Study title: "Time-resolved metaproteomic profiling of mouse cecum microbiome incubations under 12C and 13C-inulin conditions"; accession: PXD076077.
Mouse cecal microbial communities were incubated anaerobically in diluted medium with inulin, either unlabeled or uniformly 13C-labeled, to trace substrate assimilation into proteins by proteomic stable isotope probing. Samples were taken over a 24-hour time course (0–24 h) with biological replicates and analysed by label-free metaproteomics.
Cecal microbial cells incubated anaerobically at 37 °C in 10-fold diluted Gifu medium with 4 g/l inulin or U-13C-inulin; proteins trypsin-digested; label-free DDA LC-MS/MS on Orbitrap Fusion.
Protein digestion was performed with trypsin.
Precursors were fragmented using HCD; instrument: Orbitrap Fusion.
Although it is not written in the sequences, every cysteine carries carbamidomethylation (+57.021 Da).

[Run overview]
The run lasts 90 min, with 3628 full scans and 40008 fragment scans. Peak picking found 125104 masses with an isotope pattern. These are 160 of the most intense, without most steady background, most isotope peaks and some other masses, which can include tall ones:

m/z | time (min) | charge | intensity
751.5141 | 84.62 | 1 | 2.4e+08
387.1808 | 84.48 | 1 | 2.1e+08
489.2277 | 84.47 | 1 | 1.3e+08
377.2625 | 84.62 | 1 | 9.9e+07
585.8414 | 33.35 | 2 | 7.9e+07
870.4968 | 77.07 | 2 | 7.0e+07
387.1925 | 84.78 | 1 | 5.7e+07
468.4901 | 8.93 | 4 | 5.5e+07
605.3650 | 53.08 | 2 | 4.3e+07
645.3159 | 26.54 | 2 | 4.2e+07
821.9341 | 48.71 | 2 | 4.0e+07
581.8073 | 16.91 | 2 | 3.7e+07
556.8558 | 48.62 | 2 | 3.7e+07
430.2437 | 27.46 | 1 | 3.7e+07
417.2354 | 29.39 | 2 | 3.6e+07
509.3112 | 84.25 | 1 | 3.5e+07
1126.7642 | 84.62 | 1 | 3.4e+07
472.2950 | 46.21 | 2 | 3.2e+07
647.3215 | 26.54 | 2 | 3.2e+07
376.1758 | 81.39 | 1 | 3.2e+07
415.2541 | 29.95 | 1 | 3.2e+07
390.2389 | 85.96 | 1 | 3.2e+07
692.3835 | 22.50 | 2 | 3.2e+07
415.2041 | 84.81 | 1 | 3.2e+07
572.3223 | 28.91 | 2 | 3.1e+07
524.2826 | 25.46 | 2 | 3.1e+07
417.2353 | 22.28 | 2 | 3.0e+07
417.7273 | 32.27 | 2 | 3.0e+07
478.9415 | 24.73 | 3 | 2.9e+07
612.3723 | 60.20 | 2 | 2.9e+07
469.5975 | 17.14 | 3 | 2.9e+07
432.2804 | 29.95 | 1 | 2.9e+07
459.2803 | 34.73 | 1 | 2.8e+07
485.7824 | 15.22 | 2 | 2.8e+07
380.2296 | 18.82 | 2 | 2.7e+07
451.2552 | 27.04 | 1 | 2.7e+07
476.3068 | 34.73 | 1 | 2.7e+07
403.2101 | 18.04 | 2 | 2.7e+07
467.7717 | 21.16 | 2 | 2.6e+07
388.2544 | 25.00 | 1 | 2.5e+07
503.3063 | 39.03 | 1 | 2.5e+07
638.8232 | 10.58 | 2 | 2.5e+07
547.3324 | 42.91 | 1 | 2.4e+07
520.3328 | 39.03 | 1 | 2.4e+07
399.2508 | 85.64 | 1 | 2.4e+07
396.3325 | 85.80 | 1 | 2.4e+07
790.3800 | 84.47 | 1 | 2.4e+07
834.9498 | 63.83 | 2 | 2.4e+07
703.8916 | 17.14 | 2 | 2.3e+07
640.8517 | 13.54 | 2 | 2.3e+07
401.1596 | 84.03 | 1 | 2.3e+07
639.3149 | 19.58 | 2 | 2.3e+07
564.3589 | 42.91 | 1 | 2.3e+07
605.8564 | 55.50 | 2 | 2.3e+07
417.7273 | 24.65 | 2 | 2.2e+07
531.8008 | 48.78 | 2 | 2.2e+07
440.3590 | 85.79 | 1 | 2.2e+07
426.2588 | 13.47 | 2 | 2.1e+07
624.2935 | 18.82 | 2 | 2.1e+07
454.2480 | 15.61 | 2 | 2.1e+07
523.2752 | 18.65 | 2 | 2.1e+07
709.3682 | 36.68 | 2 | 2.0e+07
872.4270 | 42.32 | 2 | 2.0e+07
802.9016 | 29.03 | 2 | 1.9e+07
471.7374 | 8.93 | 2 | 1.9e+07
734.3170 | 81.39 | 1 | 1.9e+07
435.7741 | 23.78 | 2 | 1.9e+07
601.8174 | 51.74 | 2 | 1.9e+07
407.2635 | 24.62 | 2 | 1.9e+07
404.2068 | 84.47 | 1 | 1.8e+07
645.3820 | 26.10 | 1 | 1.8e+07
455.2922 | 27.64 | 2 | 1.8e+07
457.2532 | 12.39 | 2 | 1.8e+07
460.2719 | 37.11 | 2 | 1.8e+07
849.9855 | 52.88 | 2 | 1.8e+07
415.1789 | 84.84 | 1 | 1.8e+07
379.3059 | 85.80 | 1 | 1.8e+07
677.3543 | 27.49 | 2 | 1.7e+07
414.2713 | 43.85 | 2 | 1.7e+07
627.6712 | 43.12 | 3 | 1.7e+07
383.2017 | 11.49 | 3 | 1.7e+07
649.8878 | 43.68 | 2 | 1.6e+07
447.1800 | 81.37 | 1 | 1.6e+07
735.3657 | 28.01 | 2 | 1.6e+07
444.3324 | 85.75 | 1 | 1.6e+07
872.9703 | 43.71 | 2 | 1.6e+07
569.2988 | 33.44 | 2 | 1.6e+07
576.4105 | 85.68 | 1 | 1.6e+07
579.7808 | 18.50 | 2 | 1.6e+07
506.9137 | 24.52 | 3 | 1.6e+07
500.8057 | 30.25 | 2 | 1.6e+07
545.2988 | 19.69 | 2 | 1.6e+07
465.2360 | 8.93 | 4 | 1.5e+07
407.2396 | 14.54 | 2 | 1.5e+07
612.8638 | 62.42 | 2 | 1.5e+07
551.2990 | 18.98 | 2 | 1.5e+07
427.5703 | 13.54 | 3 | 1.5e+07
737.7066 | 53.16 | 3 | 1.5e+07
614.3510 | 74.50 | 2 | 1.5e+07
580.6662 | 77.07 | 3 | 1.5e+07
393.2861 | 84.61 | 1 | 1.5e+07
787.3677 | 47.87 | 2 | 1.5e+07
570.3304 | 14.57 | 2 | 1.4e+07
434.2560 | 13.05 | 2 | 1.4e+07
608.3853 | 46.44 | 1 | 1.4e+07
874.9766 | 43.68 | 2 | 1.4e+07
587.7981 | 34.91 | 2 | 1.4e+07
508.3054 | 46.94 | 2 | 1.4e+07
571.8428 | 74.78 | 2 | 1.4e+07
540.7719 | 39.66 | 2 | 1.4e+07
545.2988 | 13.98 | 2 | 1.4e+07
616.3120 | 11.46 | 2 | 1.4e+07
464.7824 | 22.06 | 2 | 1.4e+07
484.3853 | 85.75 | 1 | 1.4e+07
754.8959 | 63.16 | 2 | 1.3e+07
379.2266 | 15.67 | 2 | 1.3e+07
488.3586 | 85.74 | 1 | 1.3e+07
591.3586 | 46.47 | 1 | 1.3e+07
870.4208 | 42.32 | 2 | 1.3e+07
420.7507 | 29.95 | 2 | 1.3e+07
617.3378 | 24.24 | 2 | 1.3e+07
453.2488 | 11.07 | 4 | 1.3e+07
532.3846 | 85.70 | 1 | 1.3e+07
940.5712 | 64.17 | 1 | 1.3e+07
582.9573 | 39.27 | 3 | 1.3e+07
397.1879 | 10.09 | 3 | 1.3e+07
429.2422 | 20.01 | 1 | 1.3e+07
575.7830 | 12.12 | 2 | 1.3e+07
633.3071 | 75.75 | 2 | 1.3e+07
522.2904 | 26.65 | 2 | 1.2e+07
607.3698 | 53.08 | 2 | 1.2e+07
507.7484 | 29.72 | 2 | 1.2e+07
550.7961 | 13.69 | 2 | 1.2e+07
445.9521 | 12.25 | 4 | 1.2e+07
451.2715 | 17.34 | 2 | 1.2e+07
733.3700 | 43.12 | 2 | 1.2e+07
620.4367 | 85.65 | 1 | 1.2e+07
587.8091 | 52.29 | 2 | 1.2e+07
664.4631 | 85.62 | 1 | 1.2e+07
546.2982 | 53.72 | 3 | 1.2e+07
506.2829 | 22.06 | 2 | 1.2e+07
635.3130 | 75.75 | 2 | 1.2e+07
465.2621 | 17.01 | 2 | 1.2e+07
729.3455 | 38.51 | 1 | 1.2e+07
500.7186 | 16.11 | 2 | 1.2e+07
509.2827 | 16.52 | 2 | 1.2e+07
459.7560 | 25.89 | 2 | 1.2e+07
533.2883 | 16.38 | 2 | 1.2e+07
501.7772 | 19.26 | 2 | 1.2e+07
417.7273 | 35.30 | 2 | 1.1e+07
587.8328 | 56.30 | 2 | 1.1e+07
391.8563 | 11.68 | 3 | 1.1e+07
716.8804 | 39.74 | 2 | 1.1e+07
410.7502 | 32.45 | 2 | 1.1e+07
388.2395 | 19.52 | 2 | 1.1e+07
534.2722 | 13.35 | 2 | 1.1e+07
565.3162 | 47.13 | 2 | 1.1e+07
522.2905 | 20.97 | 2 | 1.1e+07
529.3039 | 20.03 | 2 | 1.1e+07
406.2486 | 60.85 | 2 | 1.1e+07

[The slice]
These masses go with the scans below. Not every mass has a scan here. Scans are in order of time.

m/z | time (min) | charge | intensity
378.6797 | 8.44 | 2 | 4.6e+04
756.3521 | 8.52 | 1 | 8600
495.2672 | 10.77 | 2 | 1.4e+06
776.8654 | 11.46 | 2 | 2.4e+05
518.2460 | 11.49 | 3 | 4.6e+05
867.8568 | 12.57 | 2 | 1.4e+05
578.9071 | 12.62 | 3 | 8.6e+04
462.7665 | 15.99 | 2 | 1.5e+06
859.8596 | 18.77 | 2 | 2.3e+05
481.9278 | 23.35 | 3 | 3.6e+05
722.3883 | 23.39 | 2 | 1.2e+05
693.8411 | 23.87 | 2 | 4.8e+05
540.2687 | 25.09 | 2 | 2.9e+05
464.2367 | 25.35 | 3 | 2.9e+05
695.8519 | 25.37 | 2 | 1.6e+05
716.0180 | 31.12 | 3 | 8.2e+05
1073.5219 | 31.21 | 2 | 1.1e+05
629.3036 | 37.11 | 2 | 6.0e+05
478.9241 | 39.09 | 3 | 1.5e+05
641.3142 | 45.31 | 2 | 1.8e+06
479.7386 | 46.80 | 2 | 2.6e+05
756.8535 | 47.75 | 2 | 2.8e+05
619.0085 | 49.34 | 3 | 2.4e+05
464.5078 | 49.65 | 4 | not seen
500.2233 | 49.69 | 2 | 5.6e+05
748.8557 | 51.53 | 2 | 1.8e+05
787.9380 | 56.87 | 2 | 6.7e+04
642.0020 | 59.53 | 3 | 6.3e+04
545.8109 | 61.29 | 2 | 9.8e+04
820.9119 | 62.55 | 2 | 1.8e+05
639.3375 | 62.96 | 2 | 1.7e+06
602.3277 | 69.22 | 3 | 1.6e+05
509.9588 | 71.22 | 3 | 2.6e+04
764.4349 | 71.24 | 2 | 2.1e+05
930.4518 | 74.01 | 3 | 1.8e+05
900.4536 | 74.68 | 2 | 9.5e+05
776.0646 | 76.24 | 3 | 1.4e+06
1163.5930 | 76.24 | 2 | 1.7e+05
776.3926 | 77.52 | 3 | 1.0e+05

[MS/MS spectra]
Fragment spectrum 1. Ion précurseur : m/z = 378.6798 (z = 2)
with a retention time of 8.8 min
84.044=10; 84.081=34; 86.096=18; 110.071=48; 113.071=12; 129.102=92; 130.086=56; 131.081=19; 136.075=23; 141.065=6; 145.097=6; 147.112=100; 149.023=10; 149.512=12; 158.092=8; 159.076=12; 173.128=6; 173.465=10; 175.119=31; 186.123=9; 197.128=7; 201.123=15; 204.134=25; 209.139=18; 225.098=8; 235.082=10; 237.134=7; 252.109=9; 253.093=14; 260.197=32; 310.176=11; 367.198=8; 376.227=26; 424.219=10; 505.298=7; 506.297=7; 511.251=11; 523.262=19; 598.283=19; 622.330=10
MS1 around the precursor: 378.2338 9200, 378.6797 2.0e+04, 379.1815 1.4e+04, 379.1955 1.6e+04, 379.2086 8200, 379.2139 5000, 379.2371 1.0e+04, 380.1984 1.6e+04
Candidate sequences:
#1 GTSSGYGK [confident]
Assigned peaks: 84.081 (Imm-K-NH3) | 129.102 (y1-H2O+) | 130.086 (y1-NH3+) | 131.081 (a2+) | 136.075 (Imm-Y) | 141.065 (b2-H2O+) | 147.112 (y1+) | 159.076 (b2+) | 186.123 (y2-H2O+) | 204.134 (y2+) | 367.198 (y3+) | 424.219 (y4+) | 511.251 (y5+) | 598.283 (y6+)

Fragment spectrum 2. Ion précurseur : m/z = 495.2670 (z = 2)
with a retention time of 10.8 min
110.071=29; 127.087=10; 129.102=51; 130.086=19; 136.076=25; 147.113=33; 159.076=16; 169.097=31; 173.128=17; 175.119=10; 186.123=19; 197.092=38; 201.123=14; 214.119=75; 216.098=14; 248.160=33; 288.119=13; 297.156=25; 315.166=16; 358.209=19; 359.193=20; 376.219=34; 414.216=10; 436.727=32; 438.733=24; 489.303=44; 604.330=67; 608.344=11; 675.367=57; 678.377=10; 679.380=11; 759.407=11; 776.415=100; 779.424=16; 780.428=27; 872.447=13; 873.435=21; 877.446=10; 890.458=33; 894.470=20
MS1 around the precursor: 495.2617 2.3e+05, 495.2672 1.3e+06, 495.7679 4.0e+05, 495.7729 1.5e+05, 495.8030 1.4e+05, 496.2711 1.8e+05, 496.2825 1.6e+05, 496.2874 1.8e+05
Candidate sequences:
#1 VNTADIQTK [confident]
Assigned peaks: 129.102 (y1-H2O+) | 130.086 (y1-NH3+) | 147.113 (y1+) | 186.123 (a2+) | 197.092 (b2-NH3+) | 214.119 (b2+) | 216.098 (int NT) | 248.160 (y2+) | 288.119 (int TAD) | 297.156 (b3-H2O+) | 315.166 (b3+) | 358.209 (y3-H2O+) | 359.193 (y3-NH3+) | 376.219 (y3+) | 436.727 (y8-H2O++) | 489.303 (y4+) | 604.330 (y5+) | 675.367 (y6+) | 776.415 (y7+) | 872.447 (y8-H2O+) | 873.435 (y8-NH3+) | 890.458 (y8+)

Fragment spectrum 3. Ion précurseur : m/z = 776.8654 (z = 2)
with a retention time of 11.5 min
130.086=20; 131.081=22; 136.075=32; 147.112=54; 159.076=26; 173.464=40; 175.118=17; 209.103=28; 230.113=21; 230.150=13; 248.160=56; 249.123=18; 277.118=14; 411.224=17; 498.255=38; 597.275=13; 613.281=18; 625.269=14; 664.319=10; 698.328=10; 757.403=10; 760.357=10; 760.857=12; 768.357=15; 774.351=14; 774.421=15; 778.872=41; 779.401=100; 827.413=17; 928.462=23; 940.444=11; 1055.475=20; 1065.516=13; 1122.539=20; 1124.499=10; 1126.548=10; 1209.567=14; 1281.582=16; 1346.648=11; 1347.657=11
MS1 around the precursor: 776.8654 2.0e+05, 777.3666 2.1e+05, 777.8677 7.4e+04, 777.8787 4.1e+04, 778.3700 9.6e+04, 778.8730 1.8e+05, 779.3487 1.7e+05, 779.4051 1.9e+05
Candidate sequences:
#1 SAANSGHTTIDSYTK [confident]
Assigned peaks: 130.086 (y1-NH3+) | 131.081 (a2+) | 136.075 (Imm-Y) | 147.112 (y1+) | 159.076 (b2+) | 230.113 (b3+) | 230.150 (y2-H2O+) | 248.160 (y2+) | 411.224 (y3+) | 498.255 (y4+) | 597.275 (a7+) | 613.281 (y5+) | 625.269 (b7+) | 768.357 (prec-NH3++) | 827.413 (y7+) | 928.462 (y8+) | 940.444 (b10+) | 1055.475 (b11+) | 1065.516 (y9+) | 1122.539 (y10+) | 1124.499 (b12-H2O+) | 1209.567 (y11+)

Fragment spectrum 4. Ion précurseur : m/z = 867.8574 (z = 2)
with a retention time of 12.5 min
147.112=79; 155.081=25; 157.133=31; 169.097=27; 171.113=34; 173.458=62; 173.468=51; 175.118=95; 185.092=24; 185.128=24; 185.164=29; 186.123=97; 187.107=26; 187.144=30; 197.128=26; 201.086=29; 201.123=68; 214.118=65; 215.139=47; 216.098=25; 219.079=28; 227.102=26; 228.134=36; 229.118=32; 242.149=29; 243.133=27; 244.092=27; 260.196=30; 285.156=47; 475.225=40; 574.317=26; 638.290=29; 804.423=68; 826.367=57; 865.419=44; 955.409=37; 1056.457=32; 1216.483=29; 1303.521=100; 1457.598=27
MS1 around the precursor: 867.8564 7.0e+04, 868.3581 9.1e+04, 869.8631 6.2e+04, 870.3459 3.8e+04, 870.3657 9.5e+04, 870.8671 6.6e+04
Candidate sequences:
#1 NVAM[+15.9949]SCTESTYGNER [confident]
Assigned peaks: 175.118 (y1+) | 186.123 (a2+) | 214.118 (b2+) | 285.156 (b3+) | 475.225 (y4+) | 638.290 (y5+) | 826.367 (y7+) | 955.409 (y8+) | 1056.457 (y9+) | 1216.483 (y10+) | 1303.521 (y11+) | 1457.598 (y13-CH4SO+)

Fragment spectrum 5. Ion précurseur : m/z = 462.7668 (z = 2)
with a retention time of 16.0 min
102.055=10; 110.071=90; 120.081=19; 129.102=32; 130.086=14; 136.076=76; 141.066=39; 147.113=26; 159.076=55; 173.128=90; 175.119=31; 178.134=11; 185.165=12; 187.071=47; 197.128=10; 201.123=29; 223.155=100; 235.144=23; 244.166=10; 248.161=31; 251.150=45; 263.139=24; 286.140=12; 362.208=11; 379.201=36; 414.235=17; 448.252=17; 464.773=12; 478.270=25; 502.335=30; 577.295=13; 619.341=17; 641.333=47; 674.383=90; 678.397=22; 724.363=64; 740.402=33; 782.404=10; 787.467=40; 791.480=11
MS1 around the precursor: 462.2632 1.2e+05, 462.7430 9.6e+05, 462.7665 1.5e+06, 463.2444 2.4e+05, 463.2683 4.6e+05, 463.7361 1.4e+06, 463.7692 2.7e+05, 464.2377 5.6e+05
Candidate sequences:
#1 HIGDIITR [possible]
#2 HLREELK [unlikely]
#3 HLGAVGDKK [unlikely]
Assigned peaks for the leading candidate: 110.071 (Imm-H) | 175.119 (y1+) | 223.155 (a2+) | 251.150 (b2+) | 286.140 (int IGD) | 502.335 (y4+) | 674.383 (y6+) | 787.467 (y7+)

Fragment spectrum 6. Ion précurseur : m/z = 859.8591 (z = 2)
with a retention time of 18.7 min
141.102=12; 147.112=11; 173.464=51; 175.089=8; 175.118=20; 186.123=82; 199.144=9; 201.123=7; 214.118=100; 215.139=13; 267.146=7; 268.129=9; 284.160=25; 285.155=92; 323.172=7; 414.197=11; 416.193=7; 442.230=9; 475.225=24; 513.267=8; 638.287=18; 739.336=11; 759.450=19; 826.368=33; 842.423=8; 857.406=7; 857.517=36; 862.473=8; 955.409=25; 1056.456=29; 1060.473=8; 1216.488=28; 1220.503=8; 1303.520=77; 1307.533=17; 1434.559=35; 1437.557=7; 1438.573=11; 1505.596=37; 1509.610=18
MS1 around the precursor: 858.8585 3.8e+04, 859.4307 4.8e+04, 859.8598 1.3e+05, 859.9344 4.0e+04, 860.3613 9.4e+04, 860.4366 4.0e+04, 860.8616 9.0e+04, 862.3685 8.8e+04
Against scan 4, this peptide measures about 16.00 Da lighter. Shared peaks include that scan's y1+, y4+, y5+, y7+, y8+, y9+, y10+ and y11+.
Candidate sequences:
#1 NVAMSCTESTYGNER [confident]
Assigned peaks: 175.118 (y1+) | 186.123 (a2+) | 214.118 (b2+) | 267.146 (b3-H2O+) | 268.129 (b3-NH3+) | 285.155 (b3+) | 416.193 (b4+) | 475.225 (y4+) | 638.287 (y5+) | 739.336 (y6+) | 826.368 (y7+) | 955.409 (y8+) | 1056.456 (y9+) | 1216.488 (y10+) | 1303.520 (y11+) | 1434.559 (y12+) | 1505.596 (y13+)

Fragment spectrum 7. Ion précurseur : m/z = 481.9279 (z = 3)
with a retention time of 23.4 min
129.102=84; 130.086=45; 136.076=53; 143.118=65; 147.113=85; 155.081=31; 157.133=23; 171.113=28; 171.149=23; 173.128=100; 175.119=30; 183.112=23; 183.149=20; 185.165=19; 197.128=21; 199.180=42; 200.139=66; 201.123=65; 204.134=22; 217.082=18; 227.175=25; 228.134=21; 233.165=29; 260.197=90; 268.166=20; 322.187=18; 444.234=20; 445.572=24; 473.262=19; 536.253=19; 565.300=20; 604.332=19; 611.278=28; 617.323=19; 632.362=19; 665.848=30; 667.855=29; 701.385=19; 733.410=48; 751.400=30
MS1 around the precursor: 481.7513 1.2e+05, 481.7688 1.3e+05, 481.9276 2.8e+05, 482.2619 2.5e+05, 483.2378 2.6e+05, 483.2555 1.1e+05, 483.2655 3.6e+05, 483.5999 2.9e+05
Candidate sequences:
#1 LPGITEKDTNDIK [probable]
Assigned peaks: 129.102 (y1-H2O+) | 130.086 (y1-NH3+) | 147.113 (y1+) | 183.149 (a2+) | 260.197 (y2+) | 268.166 (b3+) | 444.234 (y12+++) | 617.323 (y11++) | 665.848 (y12++)

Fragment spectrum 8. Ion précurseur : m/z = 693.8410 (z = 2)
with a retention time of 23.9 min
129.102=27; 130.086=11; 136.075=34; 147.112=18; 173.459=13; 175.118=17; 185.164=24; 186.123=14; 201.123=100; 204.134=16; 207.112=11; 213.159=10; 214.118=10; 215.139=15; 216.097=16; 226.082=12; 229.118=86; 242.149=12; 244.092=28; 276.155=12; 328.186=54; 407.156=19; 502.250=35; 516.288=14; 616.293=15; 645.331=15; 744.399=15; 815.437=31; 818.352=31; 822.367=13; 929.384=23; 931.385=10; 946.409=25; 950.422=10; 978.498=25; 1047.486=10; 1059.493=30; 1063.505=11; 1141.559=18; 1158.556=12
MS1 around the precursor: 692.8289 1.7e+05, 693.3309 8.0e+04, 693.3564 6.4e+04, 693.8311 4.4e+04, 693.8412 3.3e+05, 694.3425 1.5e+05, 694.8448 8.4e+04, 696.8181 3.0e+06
Candidate sequences:
#1 DIVIQSDNPEEK [confident]
Assigned peaks: 129.102 (y1-H2O+) | 130.086 (y1-NH3+) | 147.112 (y1+) | 185.164 (int IV-CO) | 201.123 (a2+) | 213.159 (int IV) | 216.097 (int QS) | 229.118 (b2+) | 242.149 (int IQ) | 276.155 (y2+) | 328.186 (b3+) | 502.250 (y4+) | 616.293 (y5+) | 818.352 (y7+) | 929.384 (y8-NH3+) | 946.409 (y8+) | 1059.493 (y9+) | 1158.556 (y10+)

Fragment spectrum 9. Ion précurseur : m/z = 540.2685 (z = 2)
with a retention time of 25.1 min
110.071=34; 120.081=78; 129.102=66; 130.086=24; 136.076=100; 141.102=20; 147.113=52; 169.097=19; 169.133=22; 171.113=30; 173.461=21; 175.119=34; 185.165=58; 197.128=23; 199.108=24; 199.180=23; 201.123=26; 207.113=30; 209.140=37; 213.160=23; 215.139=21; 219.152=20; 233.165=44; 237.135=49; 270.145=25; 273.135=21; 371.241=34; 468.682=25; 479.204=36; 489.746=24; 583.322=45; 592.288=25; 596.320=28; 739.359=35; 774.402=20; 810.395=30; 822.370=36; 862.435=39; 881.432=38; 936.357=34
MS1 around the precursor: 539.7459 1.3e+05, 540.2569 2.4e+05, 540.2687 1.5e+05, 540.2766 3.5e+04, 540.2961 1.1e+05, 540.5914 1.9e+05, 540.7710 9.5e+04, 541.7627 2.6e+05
Candidate sequences:
#1 TPAAFLGSCR [confident]
Assigned peaks: 120.081 (Imm-F) | 171.113 (a2+) | 175.119 (y1+) | 199.108 (b2+) | 270.145 (b3+) | 479.204 (y4+) | 489.746 (y9++) | 583.322 (b6-H2O+) | 592.288 (y5+) | 739.359 (y6+) | 810.395 (y7+) | 881.432 (y8+)

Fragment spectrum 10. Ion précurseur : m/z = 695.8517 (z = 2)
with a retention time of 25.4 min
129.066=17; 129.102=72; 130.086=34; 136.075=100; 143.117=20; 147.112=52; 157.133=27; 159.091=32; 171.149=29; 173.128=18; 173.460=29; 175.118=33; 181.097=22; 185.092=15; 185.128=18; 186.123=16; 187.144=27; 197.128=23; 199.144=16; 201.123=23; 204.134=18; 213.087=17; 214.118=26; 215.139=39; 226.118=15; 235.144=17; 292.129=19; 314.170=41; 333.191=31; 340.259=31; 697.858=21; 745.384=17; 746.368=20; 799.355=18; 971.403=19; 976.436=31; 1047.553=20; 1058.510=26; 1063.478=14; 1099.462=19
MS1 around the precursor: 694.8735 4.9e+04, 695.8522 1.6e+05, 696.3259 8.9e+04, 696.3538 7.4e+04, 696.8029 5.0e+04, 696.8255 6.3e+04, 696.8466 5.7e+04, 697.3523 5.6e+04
Candidate sequences:
#1 LTLSDRDQEWK [probable]
Assigned peaks: 129.102 (y1-H2O+) | 130.086 (y1-NH3+) | 147.112 (y1+) | 159.091 (Imm-W) | 187.144 (a2+) | 197.128 (b2-H2O+) | 215.139 (b2+) | 333.191 (y2+) | 1058.510 (b9+) | 1063.478 (y8+)

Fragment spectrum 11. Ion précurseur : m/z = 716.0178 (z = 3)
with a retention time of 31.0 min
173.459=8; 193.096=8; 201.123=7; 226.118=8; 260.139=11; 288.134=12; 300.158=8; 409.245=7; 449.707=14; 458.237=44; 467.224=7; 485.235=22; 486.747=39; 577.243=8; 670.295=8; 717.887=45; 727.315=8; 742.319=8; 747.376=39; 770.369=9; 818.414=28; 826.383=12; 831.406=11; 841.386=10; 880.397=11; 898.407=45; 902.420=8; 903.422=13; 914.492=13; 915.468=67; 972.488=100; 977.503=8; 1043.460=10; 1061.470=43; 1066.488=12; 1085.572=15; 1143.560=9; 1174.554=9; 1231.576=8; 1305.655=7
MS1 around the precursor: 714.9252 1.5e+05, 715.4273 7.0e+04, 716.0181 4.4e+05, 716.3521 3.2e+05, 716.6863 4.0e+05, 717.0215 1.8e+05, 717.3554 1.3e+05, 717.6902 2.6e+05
Candidate sequences:
#1 TPTGQPCVGYIGPAGSGHYVK [probable]
#2 PTTGQPCVGYIGPAGSGHYVK [unlikely]
Assigned peaks for the leading candidate: 226.118 (int QP) | 300.158 (b3+) | 409.245 (y3+) | 458.237 (y9++) | 467.224 (b5-H2O+) | 485.235 (b5+) | 486.747 (y10++) | 577.243 (int PCVGY) | 742.319 (b7+) | 747.376 (y7+) | 818.414 (y8+) | 831.406 (y16++) | 841.386 (b8+) | 880.397 (b9-H2O+) | 898.407 (b9+) | 915.468 (y9+) | 972.488 (y10+) | 1043.460 (b10-H2O+) | 1061.470 (b10+) | 1085.572 (y11+) | 1174.554 (b11+) | 1231.576 (b12+) | 1305.655 (y13+)

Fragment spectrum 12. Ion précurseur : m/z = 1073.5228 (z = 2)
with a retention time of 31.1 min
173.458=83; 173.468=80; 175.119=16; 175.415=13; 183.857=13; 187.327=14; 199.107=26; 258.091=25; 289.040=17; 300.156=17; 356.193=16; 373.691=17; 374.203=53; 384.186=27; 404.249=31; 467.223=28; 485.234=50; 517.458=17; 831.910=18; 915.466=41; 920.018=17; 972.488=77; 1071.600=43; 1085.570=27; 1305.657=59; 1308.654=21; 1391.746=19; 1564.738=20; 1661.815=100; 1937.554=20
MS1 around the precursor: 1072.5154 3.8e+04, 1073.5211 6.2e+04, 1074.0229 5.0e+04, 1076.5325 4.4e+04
Same neutral mass as scan 11, at another charge and at about the same time. The peaks in common include scan 11's b3+, b5+, y9+, y10+, y11+ and y13+.
Candidate sequences:
#1 TPTGQPCVGYIGPAGSGHYVK [probable]
Assigned peaks: 199.107 (b2+) | 258.091 (int PC) | 300.156 (b3+) | 384.186 (int PTGQ) | 467.223 (b5-H2O+) | 485.234 (b5+) | 915.466 (y9+) | 972.488 (y10+) | 1085.570 (y11+) | 1305.657 (y13+) | 1661.815 (y16+)

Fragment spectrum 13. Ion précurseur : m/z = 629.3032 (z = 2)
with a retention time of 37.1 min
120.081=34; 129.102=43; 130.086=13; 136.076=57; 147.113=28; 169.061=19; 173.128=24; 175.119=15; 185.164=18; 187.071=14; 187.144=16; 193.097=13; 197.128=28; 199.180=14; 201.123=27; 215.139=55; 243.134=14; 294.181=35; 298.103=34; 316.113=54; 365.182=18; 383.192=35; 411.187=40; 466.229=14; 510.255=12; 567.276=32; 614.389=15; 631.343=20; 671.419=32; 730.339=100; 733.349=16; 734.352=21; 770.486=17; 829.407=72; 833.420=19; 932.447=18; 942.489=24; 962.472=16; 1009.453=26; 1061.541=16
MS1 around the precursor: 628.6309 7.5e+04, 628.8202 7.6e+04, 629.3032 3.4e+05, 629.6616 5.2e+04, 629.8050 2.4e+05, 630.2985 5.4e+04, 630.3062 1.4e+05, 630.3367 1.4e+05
Candidate sequences:
#1 EGEIVYTGDFK [confident]
Assigned peaks: 120.081 (Imm-F) | 129.102 (y1-H2O+) | 130.086 (y1-NH3+) | 136.076 (Imm-Y) | 147.113 (y1+) | 169.061 (b2-H2O+) | 187.071 (b2+) | 215.139 (int EI-CO) | 243.134 (int EI) | 294.181 (y2+) | 298.103 (b3-H2O+) | 316.113 (b3+) | 411.187 (b4-H2O+) | 466.229 (y4+) | 510.255 (b5-H2O+) | 567.276 (y5+) | 730.339 (y6+) | 829.407 (y7+) | 942.489 (y8+)

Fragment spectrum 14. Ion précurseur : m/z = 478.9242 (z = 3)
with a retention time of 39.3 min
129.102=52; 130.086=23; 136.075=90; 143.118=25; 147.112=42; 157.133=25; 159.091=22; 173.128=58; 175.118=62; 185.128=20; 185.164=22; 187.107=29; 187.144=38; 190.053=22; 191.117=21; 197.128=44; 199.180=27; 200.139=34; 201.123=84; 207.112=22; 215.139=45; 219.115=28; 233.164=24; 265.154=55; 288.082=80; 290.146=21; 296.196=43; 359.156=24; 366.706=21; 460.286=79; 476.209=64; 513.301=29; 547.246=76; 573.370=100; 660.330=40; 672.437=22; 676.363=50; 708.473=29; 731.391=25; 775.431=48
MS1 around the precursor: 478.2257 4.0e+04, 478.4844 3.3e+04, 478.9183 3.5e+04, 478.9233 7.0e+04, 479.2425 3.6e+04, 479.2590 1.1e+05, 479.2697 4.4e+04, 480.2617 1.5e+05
Candidate sequences:
#1 KGDIVYVLAGEDR [confident]
Assigned peaks: 136.075 (Imm-Y) | 175.118 (y1+) | 290.146 (y2+) | 476.209 (y4+) | 513.301 (b5+) | 547.246 (y5+) | 660.330 (y6+) | 676.363 (b6+) | 775.431 (b7+)

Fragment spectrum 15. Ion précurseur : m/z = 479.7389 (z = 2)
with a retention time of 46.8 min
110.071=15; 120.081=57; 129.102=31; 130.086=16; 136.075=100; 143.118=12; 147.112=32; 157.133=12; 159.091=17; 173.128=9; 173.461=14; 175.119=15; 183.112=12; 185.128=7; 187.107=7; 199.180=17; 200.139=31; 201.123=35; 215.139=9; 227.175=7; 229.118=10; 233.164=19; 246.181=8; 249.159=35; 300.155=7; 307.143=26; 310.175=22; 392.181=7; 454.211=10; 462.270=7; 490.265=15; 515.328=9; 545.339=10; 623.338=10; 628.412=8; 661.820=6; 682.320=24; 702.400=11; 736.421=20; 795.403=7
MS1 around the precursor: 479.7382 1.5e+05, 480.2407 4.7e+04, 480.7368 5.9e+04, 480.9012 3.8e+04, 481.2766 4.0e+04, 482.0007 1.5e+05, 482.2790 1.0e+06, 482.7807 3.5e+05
Candidate sequences:
#1 YLDLFCK [confident]
Assigned peaks: 120.081 (Imm-F) | 129.102 (y1-H2O+) | 130.086 (y1-NH3+) | 136.075 (Imm-Y) | 147.112 (y1+) | 201.123 (int LD-CO) | 229.118 (int LD) | 249.159 (a2+) | 307.143 (y2+) | 392.181 (b3+) | 454.211 (y3+) | 682.320 (y5+) | 795.403 (y6+)

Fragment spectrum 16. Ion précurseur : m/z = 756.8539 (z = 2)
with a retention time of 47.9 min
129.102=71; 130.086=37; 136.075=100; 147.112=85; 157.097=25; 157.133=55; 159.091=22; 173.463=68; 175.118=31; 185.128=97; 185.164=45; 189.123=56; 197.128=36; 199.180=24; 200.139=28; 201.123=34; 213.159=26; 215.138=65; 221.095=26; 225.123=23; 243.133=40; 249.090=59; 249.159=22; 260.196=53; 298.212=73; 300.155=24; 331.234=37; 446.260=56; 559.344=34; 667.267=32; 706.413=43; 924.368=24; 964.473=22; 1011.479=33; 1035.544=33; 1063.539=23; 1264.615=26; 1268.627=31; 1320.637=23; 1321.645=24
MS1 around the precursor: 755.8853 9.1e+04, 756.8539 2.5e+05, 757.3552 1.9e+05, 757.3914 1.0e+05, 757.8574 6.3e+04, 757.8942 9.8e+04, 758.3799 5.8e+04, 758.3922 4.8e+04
Candidate sequences:
#1 M[+15.9949]TDNSNQFLDALK [confident]
Assigned peaks: 129.102 (y1-H2O+) | 130.086 (y1-NH3+) | 147.112 (y1+) | 221.095 (a2+) | 249.090 (b2+) | 260.196 (y2+) | 300.155 (int LDA) | 331.234 (y3+) | 446.260 (y4+) | 559.344 (y5+) | 706.413 (y6+) | 1035.544 (y9+) | 1264.615 (y11+)

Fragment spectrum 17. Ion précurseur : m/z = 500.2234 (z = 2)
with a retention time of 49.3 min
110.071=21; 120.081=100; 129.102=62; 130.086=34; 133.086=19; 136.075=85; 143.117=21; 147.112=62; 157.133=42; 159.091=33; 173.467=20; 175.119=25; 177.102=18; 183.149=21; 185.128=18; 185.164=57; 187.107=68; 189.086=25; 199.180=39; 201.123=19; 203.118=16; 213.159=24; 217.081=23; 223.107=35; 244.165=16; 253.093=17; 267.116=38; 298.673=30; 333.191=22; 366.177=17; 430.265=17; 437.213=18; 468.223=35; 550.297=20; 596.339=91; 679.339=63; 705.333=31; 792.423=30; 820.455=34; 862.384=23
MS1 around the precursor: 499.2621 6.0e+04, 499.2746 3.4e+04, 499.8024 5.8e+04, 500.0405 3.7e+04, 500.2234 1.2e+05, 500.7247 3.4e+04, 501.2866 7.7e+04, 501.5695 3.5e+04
Candidate sequences:
#1 M[+15.9949]FGEWWK [confident]
Assigned peaks: 120.081 (Imm-F) | 129.102 (y1-H2O+) | 130.086 (y1-NH3+) | 147.112 (y1+) | 159.091 (Imm-W) | 267.116 (a2+) | 333.191 (y2+) | 468.223 (prec-CH4SO++) | 705.333 (y5+)

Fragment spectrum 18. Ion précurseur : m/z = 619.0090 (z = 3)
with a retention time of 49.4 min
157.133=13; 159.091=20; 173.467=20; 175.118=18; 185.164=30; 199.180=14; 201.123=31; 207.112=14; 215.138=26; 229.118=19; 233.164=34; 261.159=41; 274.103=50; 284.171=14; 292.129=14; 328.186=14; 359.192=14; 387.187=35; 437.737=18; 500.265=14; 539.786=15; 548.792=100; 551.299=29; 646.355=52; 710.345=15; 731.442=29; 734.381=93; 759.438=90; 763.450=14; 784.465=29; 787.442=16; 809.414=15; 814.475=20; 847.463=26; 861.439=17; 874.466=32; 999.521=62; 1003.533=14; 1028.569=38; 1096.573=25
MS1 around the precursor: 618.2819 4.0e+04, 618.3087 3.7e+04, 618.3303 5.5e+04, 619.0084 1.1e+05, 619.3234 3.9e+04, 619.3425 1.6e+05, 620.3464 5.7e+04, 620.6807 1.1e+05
Candidate sequences:
#1 KVDVGFLPPDGYVLAHK [probable]
Assigned peaks: 284.171 (y2+) | 500.265 (y9++) | 539.786 (y10-H2O++) | 548.792 (y10++) | 646.355 (b6+) | 731.442 (a7+) | 759.438 (b7+) | 787.442 (y7+) | 999.521 (y9+) | 1096.573 (y10+)

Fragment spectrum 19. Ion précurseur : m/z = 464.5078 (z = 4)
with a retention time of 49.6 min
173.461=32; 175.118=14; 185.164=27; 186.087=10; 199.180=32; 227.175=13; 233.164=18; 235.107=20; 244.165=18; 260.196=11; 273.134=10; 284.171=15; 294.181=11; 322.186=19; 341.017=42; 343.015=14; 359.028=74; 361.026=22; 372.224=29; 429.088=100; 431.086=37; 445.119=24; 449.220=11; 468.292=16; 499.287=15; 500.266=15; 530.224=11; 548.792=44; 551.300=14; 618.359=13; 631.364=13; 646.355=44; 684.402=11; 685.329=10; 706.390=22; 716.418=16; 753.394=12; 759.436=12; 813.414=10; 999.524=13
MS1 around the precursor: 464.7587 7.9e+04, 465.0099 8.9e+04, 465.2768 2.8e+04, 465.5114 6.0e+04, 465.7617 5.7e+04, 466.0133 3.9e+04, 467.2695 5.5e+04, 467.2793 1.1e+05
The same neutral mass as scan 18, in a different charge state and at about the same time. The peaks in common include scan 18's b6+, b7+, y2+, y9+, y9++ and y10++.
Candidate sequences:
#1 KVDVGFLPPDGYVLAHK [probable]
Assigned peaks: 284.171 (y2+) | 468.292 (y4+) | 499.287 (b5+) | 500.266 (y9++) | 548.792 (y10++) | 618.359 (a6+) | 646.355 (b6+) | 759.436 (b7+) | 999.524 (y9+)

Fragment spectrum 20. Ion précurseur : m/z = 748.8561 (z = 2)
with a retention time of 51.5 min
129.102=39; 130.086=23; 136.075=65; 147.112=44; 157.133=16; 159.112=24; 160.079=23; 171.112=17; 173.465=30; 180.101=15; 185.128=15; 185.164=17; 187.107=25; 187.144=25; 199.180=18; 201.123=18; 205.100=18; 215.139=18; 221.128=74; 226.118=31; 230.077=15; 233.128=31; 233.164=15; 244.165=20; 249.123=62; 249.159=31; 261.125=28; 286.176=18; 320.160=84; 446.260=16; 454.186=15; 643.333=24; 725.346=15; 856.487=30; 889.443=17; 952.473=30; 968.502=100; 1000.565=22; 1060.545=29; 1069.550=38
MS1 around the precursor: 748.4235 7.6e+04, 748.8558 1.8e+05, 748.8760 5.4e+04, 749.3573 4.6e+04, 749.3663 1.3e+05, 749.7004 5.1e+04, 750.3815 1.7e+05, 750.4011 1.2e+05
Candidate sequences:
#1 MTDNSNQFLDALK [possible]
Assigned peaks: 129.102 (y1-H2O+) | 130.086 (y1-NH3+) | 147.112 (y1+) | 205.100 (a2+) | 446.260 (y4+)

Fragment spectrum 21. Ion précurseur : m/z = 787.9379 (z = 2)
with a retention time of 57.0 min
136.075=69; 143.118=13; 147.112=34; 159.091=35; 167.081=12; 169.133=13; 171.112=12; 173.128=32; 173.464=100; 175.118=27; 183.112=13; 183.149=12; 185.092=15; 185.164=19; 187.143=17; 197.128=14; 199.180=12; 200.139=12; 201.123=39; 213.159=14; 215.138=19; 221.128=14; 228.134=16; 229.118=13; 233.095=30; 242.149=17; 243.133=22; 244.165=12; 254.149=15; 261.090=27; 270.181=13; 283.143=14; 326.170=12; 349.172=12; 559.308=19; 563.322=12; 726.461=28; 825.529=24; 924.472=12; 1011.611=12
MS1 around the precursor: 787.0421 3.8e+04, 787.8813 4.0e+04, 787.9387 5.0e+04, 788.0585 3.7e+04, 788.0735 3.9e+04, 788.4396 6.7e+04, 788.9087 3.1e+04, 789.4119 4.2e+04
Candidate sequences:
#1 GTLEYWVAVVKPGR [probable]
Assigned peaks: 136.075 (Imm-Y) | 159.091 (Imm-W) | 175.118 (y1+) | 244.165 (a3+) | 254.149 (b3-H2O+) | 270.181 (int VAV) | 726.461 (y7+) | 825.529 (y8+) | 1011.611 (y9+)

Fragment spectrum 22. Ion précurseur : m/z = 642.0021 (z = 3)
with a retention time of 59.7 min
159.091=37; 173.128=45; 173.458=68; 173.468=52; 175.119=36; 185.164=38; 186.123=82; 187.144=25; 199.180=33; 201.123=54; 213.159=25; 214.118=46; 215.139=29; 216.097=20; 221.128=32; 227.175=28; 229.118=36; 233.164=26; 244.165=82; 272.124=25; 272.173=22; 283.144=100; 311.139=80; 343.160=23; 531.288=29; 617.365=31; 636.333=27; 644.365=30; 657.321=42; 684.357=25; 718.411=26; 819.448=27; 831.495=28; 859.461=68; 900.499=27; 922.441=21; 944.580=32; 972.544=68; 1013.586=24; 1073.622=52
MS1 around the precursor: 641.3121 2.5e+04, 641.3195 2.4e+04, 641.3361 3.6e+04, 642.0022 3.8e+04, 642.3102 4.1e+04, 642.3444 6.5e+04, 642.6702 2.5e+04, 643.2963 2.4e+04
Candidate sequences:
#1 QSDLLLDIEHLHTAYR [possible]
Assigned peaks: 175.119 (y1+) | 216.097 (b2+) | 636.333 (prec-NH3+++) | 684.357 (y11++)

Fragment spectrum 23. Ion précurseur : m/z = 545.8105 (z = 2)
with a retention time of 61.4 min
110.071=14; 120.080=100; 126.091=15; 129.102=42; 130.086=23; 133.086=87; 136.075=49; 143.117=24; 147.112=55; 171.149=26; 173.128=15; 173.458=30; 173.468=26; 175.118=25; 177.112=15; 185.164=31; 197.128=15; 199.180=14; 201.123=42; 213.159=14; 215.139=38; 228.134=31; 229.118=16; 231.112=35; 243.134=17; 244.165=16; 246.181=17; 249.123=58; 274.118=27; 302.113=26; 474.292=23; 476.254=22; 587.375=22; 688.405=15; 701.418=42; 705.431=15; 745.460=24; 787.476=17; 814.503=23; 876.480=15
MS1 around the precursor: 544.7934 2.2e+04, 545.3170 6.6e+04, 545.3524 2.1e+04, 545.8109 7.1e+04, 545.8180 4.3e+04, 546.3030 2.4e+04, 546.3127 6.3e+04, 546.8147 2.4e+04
Candidate sequences:
#1 EFLNLDIVK [possible]
#2 EFLNLDLVK [possible]
Assigned peaks for the leading candidate: 120.080 (Imm-F) | 129.102 (y1-H2O+) | 130.086 (y1-NH3+) | 147.112 (y1+) | 246.181 (y2+) | 249.123 (a2+) | 474.292 (y4+) | 587.375 (y5+) | 701.418 (y6+) | 814.503 (y7+)

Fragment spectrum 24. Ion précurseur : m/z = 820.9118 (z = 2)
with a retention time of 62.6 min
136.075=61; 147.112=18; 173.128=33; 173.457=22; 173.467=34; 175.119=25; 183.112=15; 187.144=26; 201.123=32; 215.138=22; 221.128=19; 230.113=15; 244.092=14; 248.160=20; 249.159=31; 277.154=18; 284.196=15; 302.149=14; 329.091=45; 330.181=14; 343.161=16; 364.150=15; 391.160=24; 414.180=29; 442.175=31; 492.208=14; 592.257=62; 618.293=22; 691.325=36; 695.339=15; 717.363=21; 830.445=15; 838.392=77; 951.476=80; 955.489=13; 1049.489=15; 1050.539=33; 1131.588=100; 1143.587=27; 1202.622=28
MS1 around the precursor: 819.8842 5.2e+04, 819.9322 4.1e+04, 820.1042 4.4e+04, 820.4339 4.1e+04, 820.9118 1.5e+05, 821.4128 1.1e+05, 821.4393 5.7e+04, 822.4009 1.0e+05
Candidate sequences:
#1 VTFDQVIFVGGDDTK [confident]
Assigned peaks: 147.112 (y1+) | 173.128 (a2+) | 183.112 (b2-H2O+) | 201.123 (b2+) | 248.160 (y2+) | 330.181 (b3-H2O+) | 343.161 (int DQV) | 364.150 (int TFD) | 391.160 (int FDQ) | 492.208 (int TFDQ) | 592.257 (y6+) | 691.325 (y7+) | 838.392 (y8+) | 951.476 (y9+) | 1050.539 (y10+)

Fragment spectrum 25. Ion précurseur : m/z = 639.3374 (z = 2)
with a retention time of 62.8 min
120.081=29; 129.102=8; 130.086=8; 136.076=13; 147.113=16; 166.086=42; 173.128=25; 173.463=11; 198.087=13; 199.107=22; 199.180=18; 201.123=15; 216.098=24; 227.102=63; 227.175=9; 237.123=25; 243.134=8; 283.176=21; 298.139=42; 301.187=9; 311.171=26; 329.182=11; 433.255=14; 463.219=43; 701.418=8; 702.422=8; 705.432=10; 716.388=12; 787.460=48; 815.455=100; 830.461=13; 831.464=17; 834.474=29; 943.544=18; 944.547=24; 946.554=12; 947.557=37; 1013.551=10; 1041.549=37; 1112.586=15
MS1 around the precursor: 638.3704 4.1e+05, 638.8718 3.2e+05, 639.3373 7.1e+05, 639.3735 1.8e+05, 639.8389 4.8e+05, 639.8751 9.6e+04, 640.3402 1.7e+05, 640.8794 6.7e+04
Candidate sequences:
#1 LYRPWVPEAF [confident]
Assigned peaks: 120.081 (Imm-F) | 136.076 (Imm-Y) | 166.086 (y1+) | 237.123 (y2+) | 298.139 (int PEA) | 433.255 (b3+) | 463.219 (y4+) | 716.388 (b5+) | 787.460 (a6+) | 815.455 (b6+) | 1013.551 (a8+) | 1041.549 (b8+) | 1112.586 (b9+)

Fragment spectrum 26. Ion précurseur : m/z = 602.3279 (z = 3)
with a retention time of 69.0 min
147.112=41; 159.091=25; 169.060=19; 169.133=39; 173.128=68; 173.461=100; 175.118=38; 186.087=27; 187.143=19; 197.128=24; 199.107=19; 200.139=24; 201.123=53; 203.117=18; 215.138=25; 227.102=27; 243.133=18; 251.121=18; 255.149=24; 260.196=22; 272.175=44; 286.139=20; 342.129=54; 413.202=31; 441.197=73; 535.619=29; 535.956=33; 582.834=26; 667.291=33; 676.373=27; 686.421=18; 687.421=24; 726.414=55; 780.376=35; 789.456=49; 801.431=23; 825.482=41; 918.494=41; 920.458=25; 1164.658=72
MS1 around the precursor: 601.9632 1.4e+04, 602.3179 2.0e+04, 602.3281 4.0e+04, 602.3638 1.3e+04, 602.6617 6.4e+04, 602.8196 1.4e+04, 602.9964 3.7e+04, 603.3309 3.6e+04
Candidate sequences:
#1 VTPEDVPEIVSEHLLK [probable]
Assigned peaks: 147.112 (y1+) | 173.128 (a2+) | 187.143 (y3++) | 201.123 (b2+) | 260.196 (y2+) | 342.129 (int PED) | 441.197 (int PEDV) | 535.619 (y14+++) | 535.956 (y14+++ isotope) | 582.834 (y10++) | 667.291 (int PEDVPE) | 726.414 (y6+) | 825.482 (y7+) | 1164.658 (y10+)

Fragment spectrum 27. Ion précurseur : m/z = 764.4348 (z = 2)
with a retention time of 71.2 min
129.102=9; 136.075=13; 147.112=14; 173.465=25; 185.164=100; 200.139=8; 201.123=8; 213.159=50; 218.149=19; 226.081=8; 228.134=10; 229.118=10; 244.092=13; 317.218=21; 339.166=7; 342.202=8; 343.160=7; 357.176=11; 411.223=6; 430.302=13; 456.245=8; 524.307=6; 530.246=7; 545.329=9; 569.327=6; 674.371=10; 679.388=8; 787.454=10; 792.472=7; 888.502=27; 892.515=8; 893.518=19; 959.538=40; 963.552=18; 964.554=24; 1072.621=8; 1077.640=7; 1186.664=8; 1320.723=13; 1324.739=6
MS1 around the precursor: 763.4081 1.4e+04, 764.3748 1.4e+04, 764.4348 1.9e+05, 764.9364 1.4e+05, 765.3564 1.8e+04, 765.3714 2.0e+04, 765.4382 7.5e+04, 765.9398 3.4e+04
Candidate sequences:
#1 LVENLATLEDIVAK [confident]
Assigned peaks: 129.102 (y1-H2O+) | 147.112 (y1+) | 185.164 (a2+) | 200.139 (y2-H2O+) | 201.123 (y2-NH3+) | 213.159 (b2+) | 218.149 (y2+) | 226.081 (int EN-H2O) | 228.134 (int NL) | 229.118 (int VE) | 244.092 (int EN) | 317.218 (y3+) | 339.166 (int ENL-H2O) | 342.202 (b3+) | 343.160 (int VEN) | 357.176 (int ENL) | 430.302 (y4+) | 456.245 (b4+) | 545.329 (y5+) | 569.327 (b5+) | 674.371 (y6+) | 787.454 (y7+) | 888.502 (y8+) | 959.538 (y9+) | 1072.621 (y10+) | 1186.664 (y11+)

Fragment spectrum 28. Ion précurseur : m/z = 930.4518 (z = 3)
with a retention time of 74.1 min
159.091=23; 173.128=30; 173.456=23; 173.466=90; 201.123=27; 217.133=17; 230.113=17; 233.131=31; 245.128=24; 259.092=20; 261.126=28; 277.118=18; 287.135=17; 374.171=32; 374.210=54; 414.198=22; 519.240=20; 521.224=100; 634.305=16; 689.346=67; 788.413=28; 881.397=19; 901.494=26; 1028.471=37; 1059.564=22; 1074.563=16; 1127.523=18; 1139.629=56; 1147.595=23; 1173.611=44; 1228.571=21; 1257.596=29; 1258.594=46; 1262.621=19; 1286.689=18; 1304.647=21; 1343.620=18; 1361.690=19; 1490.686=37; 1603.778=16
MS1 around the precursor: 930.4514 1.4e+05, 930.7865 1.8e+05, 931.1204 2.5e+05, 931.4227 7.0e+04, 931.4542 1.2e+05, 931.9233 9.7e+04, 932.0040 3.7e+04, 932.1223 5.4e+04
Candidate sequences:
#1 TVTDGEAAGIVNGNWMNGTLVGIEDQK [probable]
Assigned peaks: 159.091 (Imm-W) | 173.128 (a2+) | 201.123 (b2+) | 519.240 (y4+) | 689.346 (y6+) | 788.413 (y7+) | 901.494 (y8+) | 1059.564 (y10+) | 1173.611 (y11+) | 1304.647 (y12+)

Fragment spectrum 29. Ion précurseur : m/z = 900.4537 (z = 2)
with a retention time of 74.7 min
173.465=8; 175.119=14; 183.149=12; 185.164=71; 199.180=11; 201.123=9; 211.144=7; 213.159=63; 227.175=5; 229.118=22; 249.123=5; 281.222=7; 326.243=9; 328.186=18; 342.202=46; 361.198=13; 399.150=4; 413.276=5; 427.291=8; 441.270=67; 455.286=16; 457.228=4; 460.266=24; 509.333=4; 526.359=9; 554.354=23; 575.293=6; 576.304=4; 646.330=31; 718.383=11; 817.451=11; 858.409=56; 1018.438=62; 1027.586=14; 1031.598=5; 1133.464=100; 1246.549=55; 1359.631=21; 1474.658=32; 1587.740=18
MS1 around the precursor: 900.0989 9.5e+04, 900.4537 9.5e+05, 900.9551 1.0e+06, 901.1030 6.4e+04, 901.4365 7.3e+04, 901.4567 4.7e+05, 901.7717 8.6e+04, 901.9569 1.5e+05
Candidate sequences:
#1 VIIDLIDCPDADVWR [confident]
Assigned peaks: 175.119 (y1+) | 185.164 (a2+) | 199.180 (int II-CO) | 201.123 (int ID-CO) | 213.159 (b2+) | 227.175 (int II) | 229.118 (int ID) | 326.243 (b3+) | 342.202 (int IID) | 361.198 (y2+) | 399.150 (int PDAD) | 413.276 (a4+) | 441.270 (b4+) | 455.286 (int IIDL) | 457.228 (int DLID) | 460.266 (y3+) | 526.359 (a5+) | 554.354 (b5+) | 575.293 (y4+) | 646.330 (y5+) | 858.409 (y7+) | 1018.438 (y8+) | 1133.464 (y9+) | 1246.549 (y10+) | 1359.631 (y11+) | 1474.658 (y12+) | 1587.740 (y13+)

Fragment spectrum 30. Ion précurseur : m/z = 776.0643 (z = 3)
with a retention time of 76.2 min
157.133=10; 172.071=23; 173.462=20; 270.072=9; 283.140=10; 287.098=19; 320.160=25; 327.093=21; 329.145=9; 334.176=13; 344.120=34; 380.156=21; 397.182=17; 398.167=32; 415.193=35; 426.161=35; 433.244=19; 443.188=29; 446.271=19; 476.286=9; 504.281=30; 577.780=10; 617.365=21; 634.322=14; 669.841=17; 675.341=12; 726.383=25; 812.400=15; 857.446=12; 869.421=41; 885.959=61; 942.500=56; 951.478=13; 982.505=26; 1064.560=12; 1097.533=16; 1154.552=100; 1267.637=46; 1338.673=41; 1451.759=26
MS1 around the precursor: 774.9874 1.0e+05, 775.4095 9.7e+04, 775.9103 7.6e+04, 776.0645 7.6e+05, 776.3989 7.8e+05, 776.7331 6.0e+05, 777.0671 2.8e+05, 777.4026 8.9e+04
Candidate sequences:
#1 NGDGVIGYVLAIGDIGHNDSIAR [confident]
Assigned peaks: 172.071 (b2+) | 270.072 (b3-NH3+) | 287.098 (b3+) | 320.160 (int GYV) | 327.093 (b4-NH3+) | 329.145 (int GDGV) | 334.176 (int IGY) | 344.120 (b4+) | 415.193 (a5+) | 426.161 (b5-NH3+) | 433.244 (int VIGY) | 443.188 (b5+) | 446.271 (y4+) | 577.780 (y11++) | 634.322 (y12++) | 669.841 (y13++) | 675.341 (y6+) | 726.383 (y14++) | 812.400 (y7+) | 857.446 (y16++) | 869.421 (y8+) | 885.959 (y17++) | 942.500 (y18++) | 982.505 (y9+) | 1097.533 (y10+) | 1154.552 (y11+) | 1267.637 (y12+) | 1338.673 (y13+) | 1451.759 (y14+)

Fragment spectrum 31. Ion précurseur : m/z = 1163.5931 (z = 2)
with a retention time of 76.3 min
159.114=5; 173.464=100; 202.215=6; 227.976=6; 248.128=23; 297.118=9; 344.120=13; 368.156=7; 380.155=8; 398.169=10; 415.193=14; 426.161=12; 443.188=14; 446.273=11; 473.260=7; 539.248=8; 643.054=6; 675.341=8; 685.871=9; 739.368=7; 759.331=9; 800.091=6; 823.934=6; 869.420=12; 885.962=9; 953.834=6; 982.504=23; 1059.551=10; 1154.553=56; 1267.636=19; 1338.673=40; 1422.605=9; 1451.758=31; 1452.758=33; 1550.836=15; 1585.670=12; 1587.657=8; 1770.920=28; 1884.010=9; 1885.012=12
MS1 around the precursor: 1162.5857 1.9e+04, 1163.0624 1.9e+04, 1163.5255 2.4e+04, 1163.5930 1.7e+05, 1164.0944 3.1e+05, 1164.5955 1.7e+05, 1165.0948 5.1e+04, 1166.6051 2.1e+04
The same neutral mass as scan 30, in a different charge state and at about the same time. Recurring here: that scan's y6+, y8+, y9+, y11+, y12+, y13+, y14+ and y17++.
Candidate sequences:
#1 NGDGVIGYVLAIGDIGHNDSIAR [confident]
Assigned peaks: 344.120 (b4+) | 415.193 (a5+) | 426.161 (b5-NH3+) | 443.188 (b5+) | 446.273 (y4+) | 539.248 (b6-NH3+) | 675.341 (y6+) | 759.331 (b8-NH3+) | 869.420 (y8+) | 885.962 (y17++) | 982.504 (y9+) | 1059.551 (b11+) | 1154.553 (y11+) | 1267.636 (y12+) | 1338.673 (y13+) | 1451.758 (y14+) | 1452.758 (y14+ isotope) | 1550.836 (y15+) | 1770.920 (y17+) | 1884.010 (y18+) | 1885.012 (y18+ isotope)

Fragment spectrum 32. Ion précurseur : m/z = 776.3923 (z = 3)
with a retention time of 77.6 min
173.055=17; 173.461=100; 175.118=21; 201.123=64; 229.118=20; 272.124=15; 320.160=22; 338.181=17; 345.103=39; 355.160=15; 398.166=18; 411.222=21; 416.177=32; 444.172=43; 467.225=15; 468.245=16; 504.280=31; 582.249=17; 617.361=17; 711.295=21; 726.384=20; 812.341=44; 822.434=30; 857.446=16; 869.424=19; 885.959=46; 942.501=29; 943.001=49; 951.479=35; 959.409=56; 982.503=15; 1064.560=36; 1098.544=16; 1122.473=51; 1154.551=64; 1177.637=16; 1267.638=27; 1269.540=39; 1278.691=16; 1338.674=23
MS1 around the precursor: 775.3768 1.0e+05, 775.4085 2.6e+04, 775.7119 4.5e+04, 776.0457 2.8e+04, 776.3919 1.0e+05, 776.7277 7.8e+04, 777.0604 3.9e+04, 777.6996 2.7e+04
Compared with scan 31, the neutral mass is about 0.98 Da heavier. Recurring here: that scan's y8+, y9+, y11+, y12+, y13+ and y17++. Moved by the same mass: scan 31's b4+ to 345.103, b5+ to 444.172.
Candidate sequences:
#1 N[+0.9840]GDGVIGYVLAIGDIGHNDSIAR [probable]
Assigned peaks: 173.055 (b2+) | 175.118 (y1+) | 272.124 (int DGV) | 320.160 (int GYV) | 345.103 (b4+) | 416.177 (a5+) | 444.172 (b5+) | 726.384 (y14++) | 857.446 (y16++) | 869.424 (y8+) | 885.959 (y17++) | 942.501 (y18++) | 943.001 (y18++ isotope) | 982.503 (y9+) | 1154.551 (y11+) | 1267.638 (y12+) | 1338.674 (y13+)

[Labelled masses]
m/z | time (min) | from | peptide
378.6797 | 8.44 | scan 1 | GTSSGYGK
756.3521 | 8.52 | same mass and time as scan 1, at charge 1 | GTSSGYGK
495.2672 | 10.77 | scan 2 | VNTADIQTK
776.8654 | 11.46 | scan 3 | SAANSGHTTIDSYTK
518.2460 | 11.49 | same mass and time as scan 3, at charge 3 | SAANSGHTTIDSYTK
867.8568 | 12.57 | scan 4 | NVAM[+15.9949]SCTESTYGNER
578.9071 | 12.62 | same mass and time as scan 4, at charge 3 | NVAM[+15.9949]SCTESTYGNER
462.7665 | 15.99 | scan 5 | HIGDIITR (only a guess)
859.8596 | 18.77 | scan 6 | NVAMSCTESTYGNER
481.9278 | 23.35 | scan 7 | LPGITEKDTNDIK
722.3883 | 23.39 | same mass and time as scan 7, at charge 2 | LPGITEKDTNDIK
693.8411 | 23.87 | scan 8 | DIVIQSDNPEEK
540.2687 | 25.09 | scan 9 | TPAAFLGSCR
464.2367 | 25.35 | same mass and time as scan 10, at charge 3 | LTLSDRDQEWK
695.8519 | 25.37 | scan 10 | LTLSDRDQEWK
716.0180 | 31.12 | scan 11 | TPTGQPCVGYIGPAGSGHYVK
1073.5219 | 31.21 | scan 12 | TPTGQPCVGYIGPAGSGHYVK
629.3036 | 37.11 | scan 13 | EGEIVYTGDFK
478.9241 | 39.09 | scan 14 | KGDIVYVLAGEDR
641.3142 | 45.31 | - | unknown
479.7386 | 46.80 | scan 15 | YLDLFCK
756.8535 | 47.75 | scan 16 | M[+15.9949]TDNSNQFLDALK
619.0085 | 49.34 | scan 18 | KVDVGFLPPDGYVLAHK
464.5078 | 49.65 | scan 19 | KVDVGFLPPDGYVLAHK
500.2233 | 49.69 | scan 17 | M[+15.9949]FGEWWK
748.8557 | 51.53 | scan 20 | MTDNSNQFLDALK (uncertain)
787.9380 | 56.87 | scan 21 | GTLEYWVAVVKPGR
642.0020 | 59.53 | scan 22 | QSDLLLDIEHLHTAYR (uncertain)
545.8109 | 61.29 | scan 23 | EFLNLDIVK (I or L uncertain)
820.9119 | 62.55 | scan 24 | VTFDQVIFVGGDDTK
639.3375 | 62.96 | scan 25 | LYRPWVPEAF
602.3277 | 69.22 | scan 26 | VTPEDVPEIVSEHLLK
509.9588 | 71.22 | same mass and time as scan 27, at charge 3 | LVENLATLEDIVAK
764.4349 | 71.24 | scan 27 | LVENLATLEDIVAK
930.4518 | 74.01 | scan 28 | TVTDGEAAGIVNGNWMNGTLVGIEDQK
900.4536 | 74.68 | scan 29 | VIIDLIDCPDADVWR
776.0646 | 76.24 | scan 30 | NGDGVIGYVLAIGDIGHNDSIAR
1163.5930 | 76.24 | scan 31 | NGDGVIGYVLAIGDIGHNDSIAR
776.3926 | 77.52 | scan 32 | N[+0.9840]GDGVIGYVLAIGDIGHNDSIAR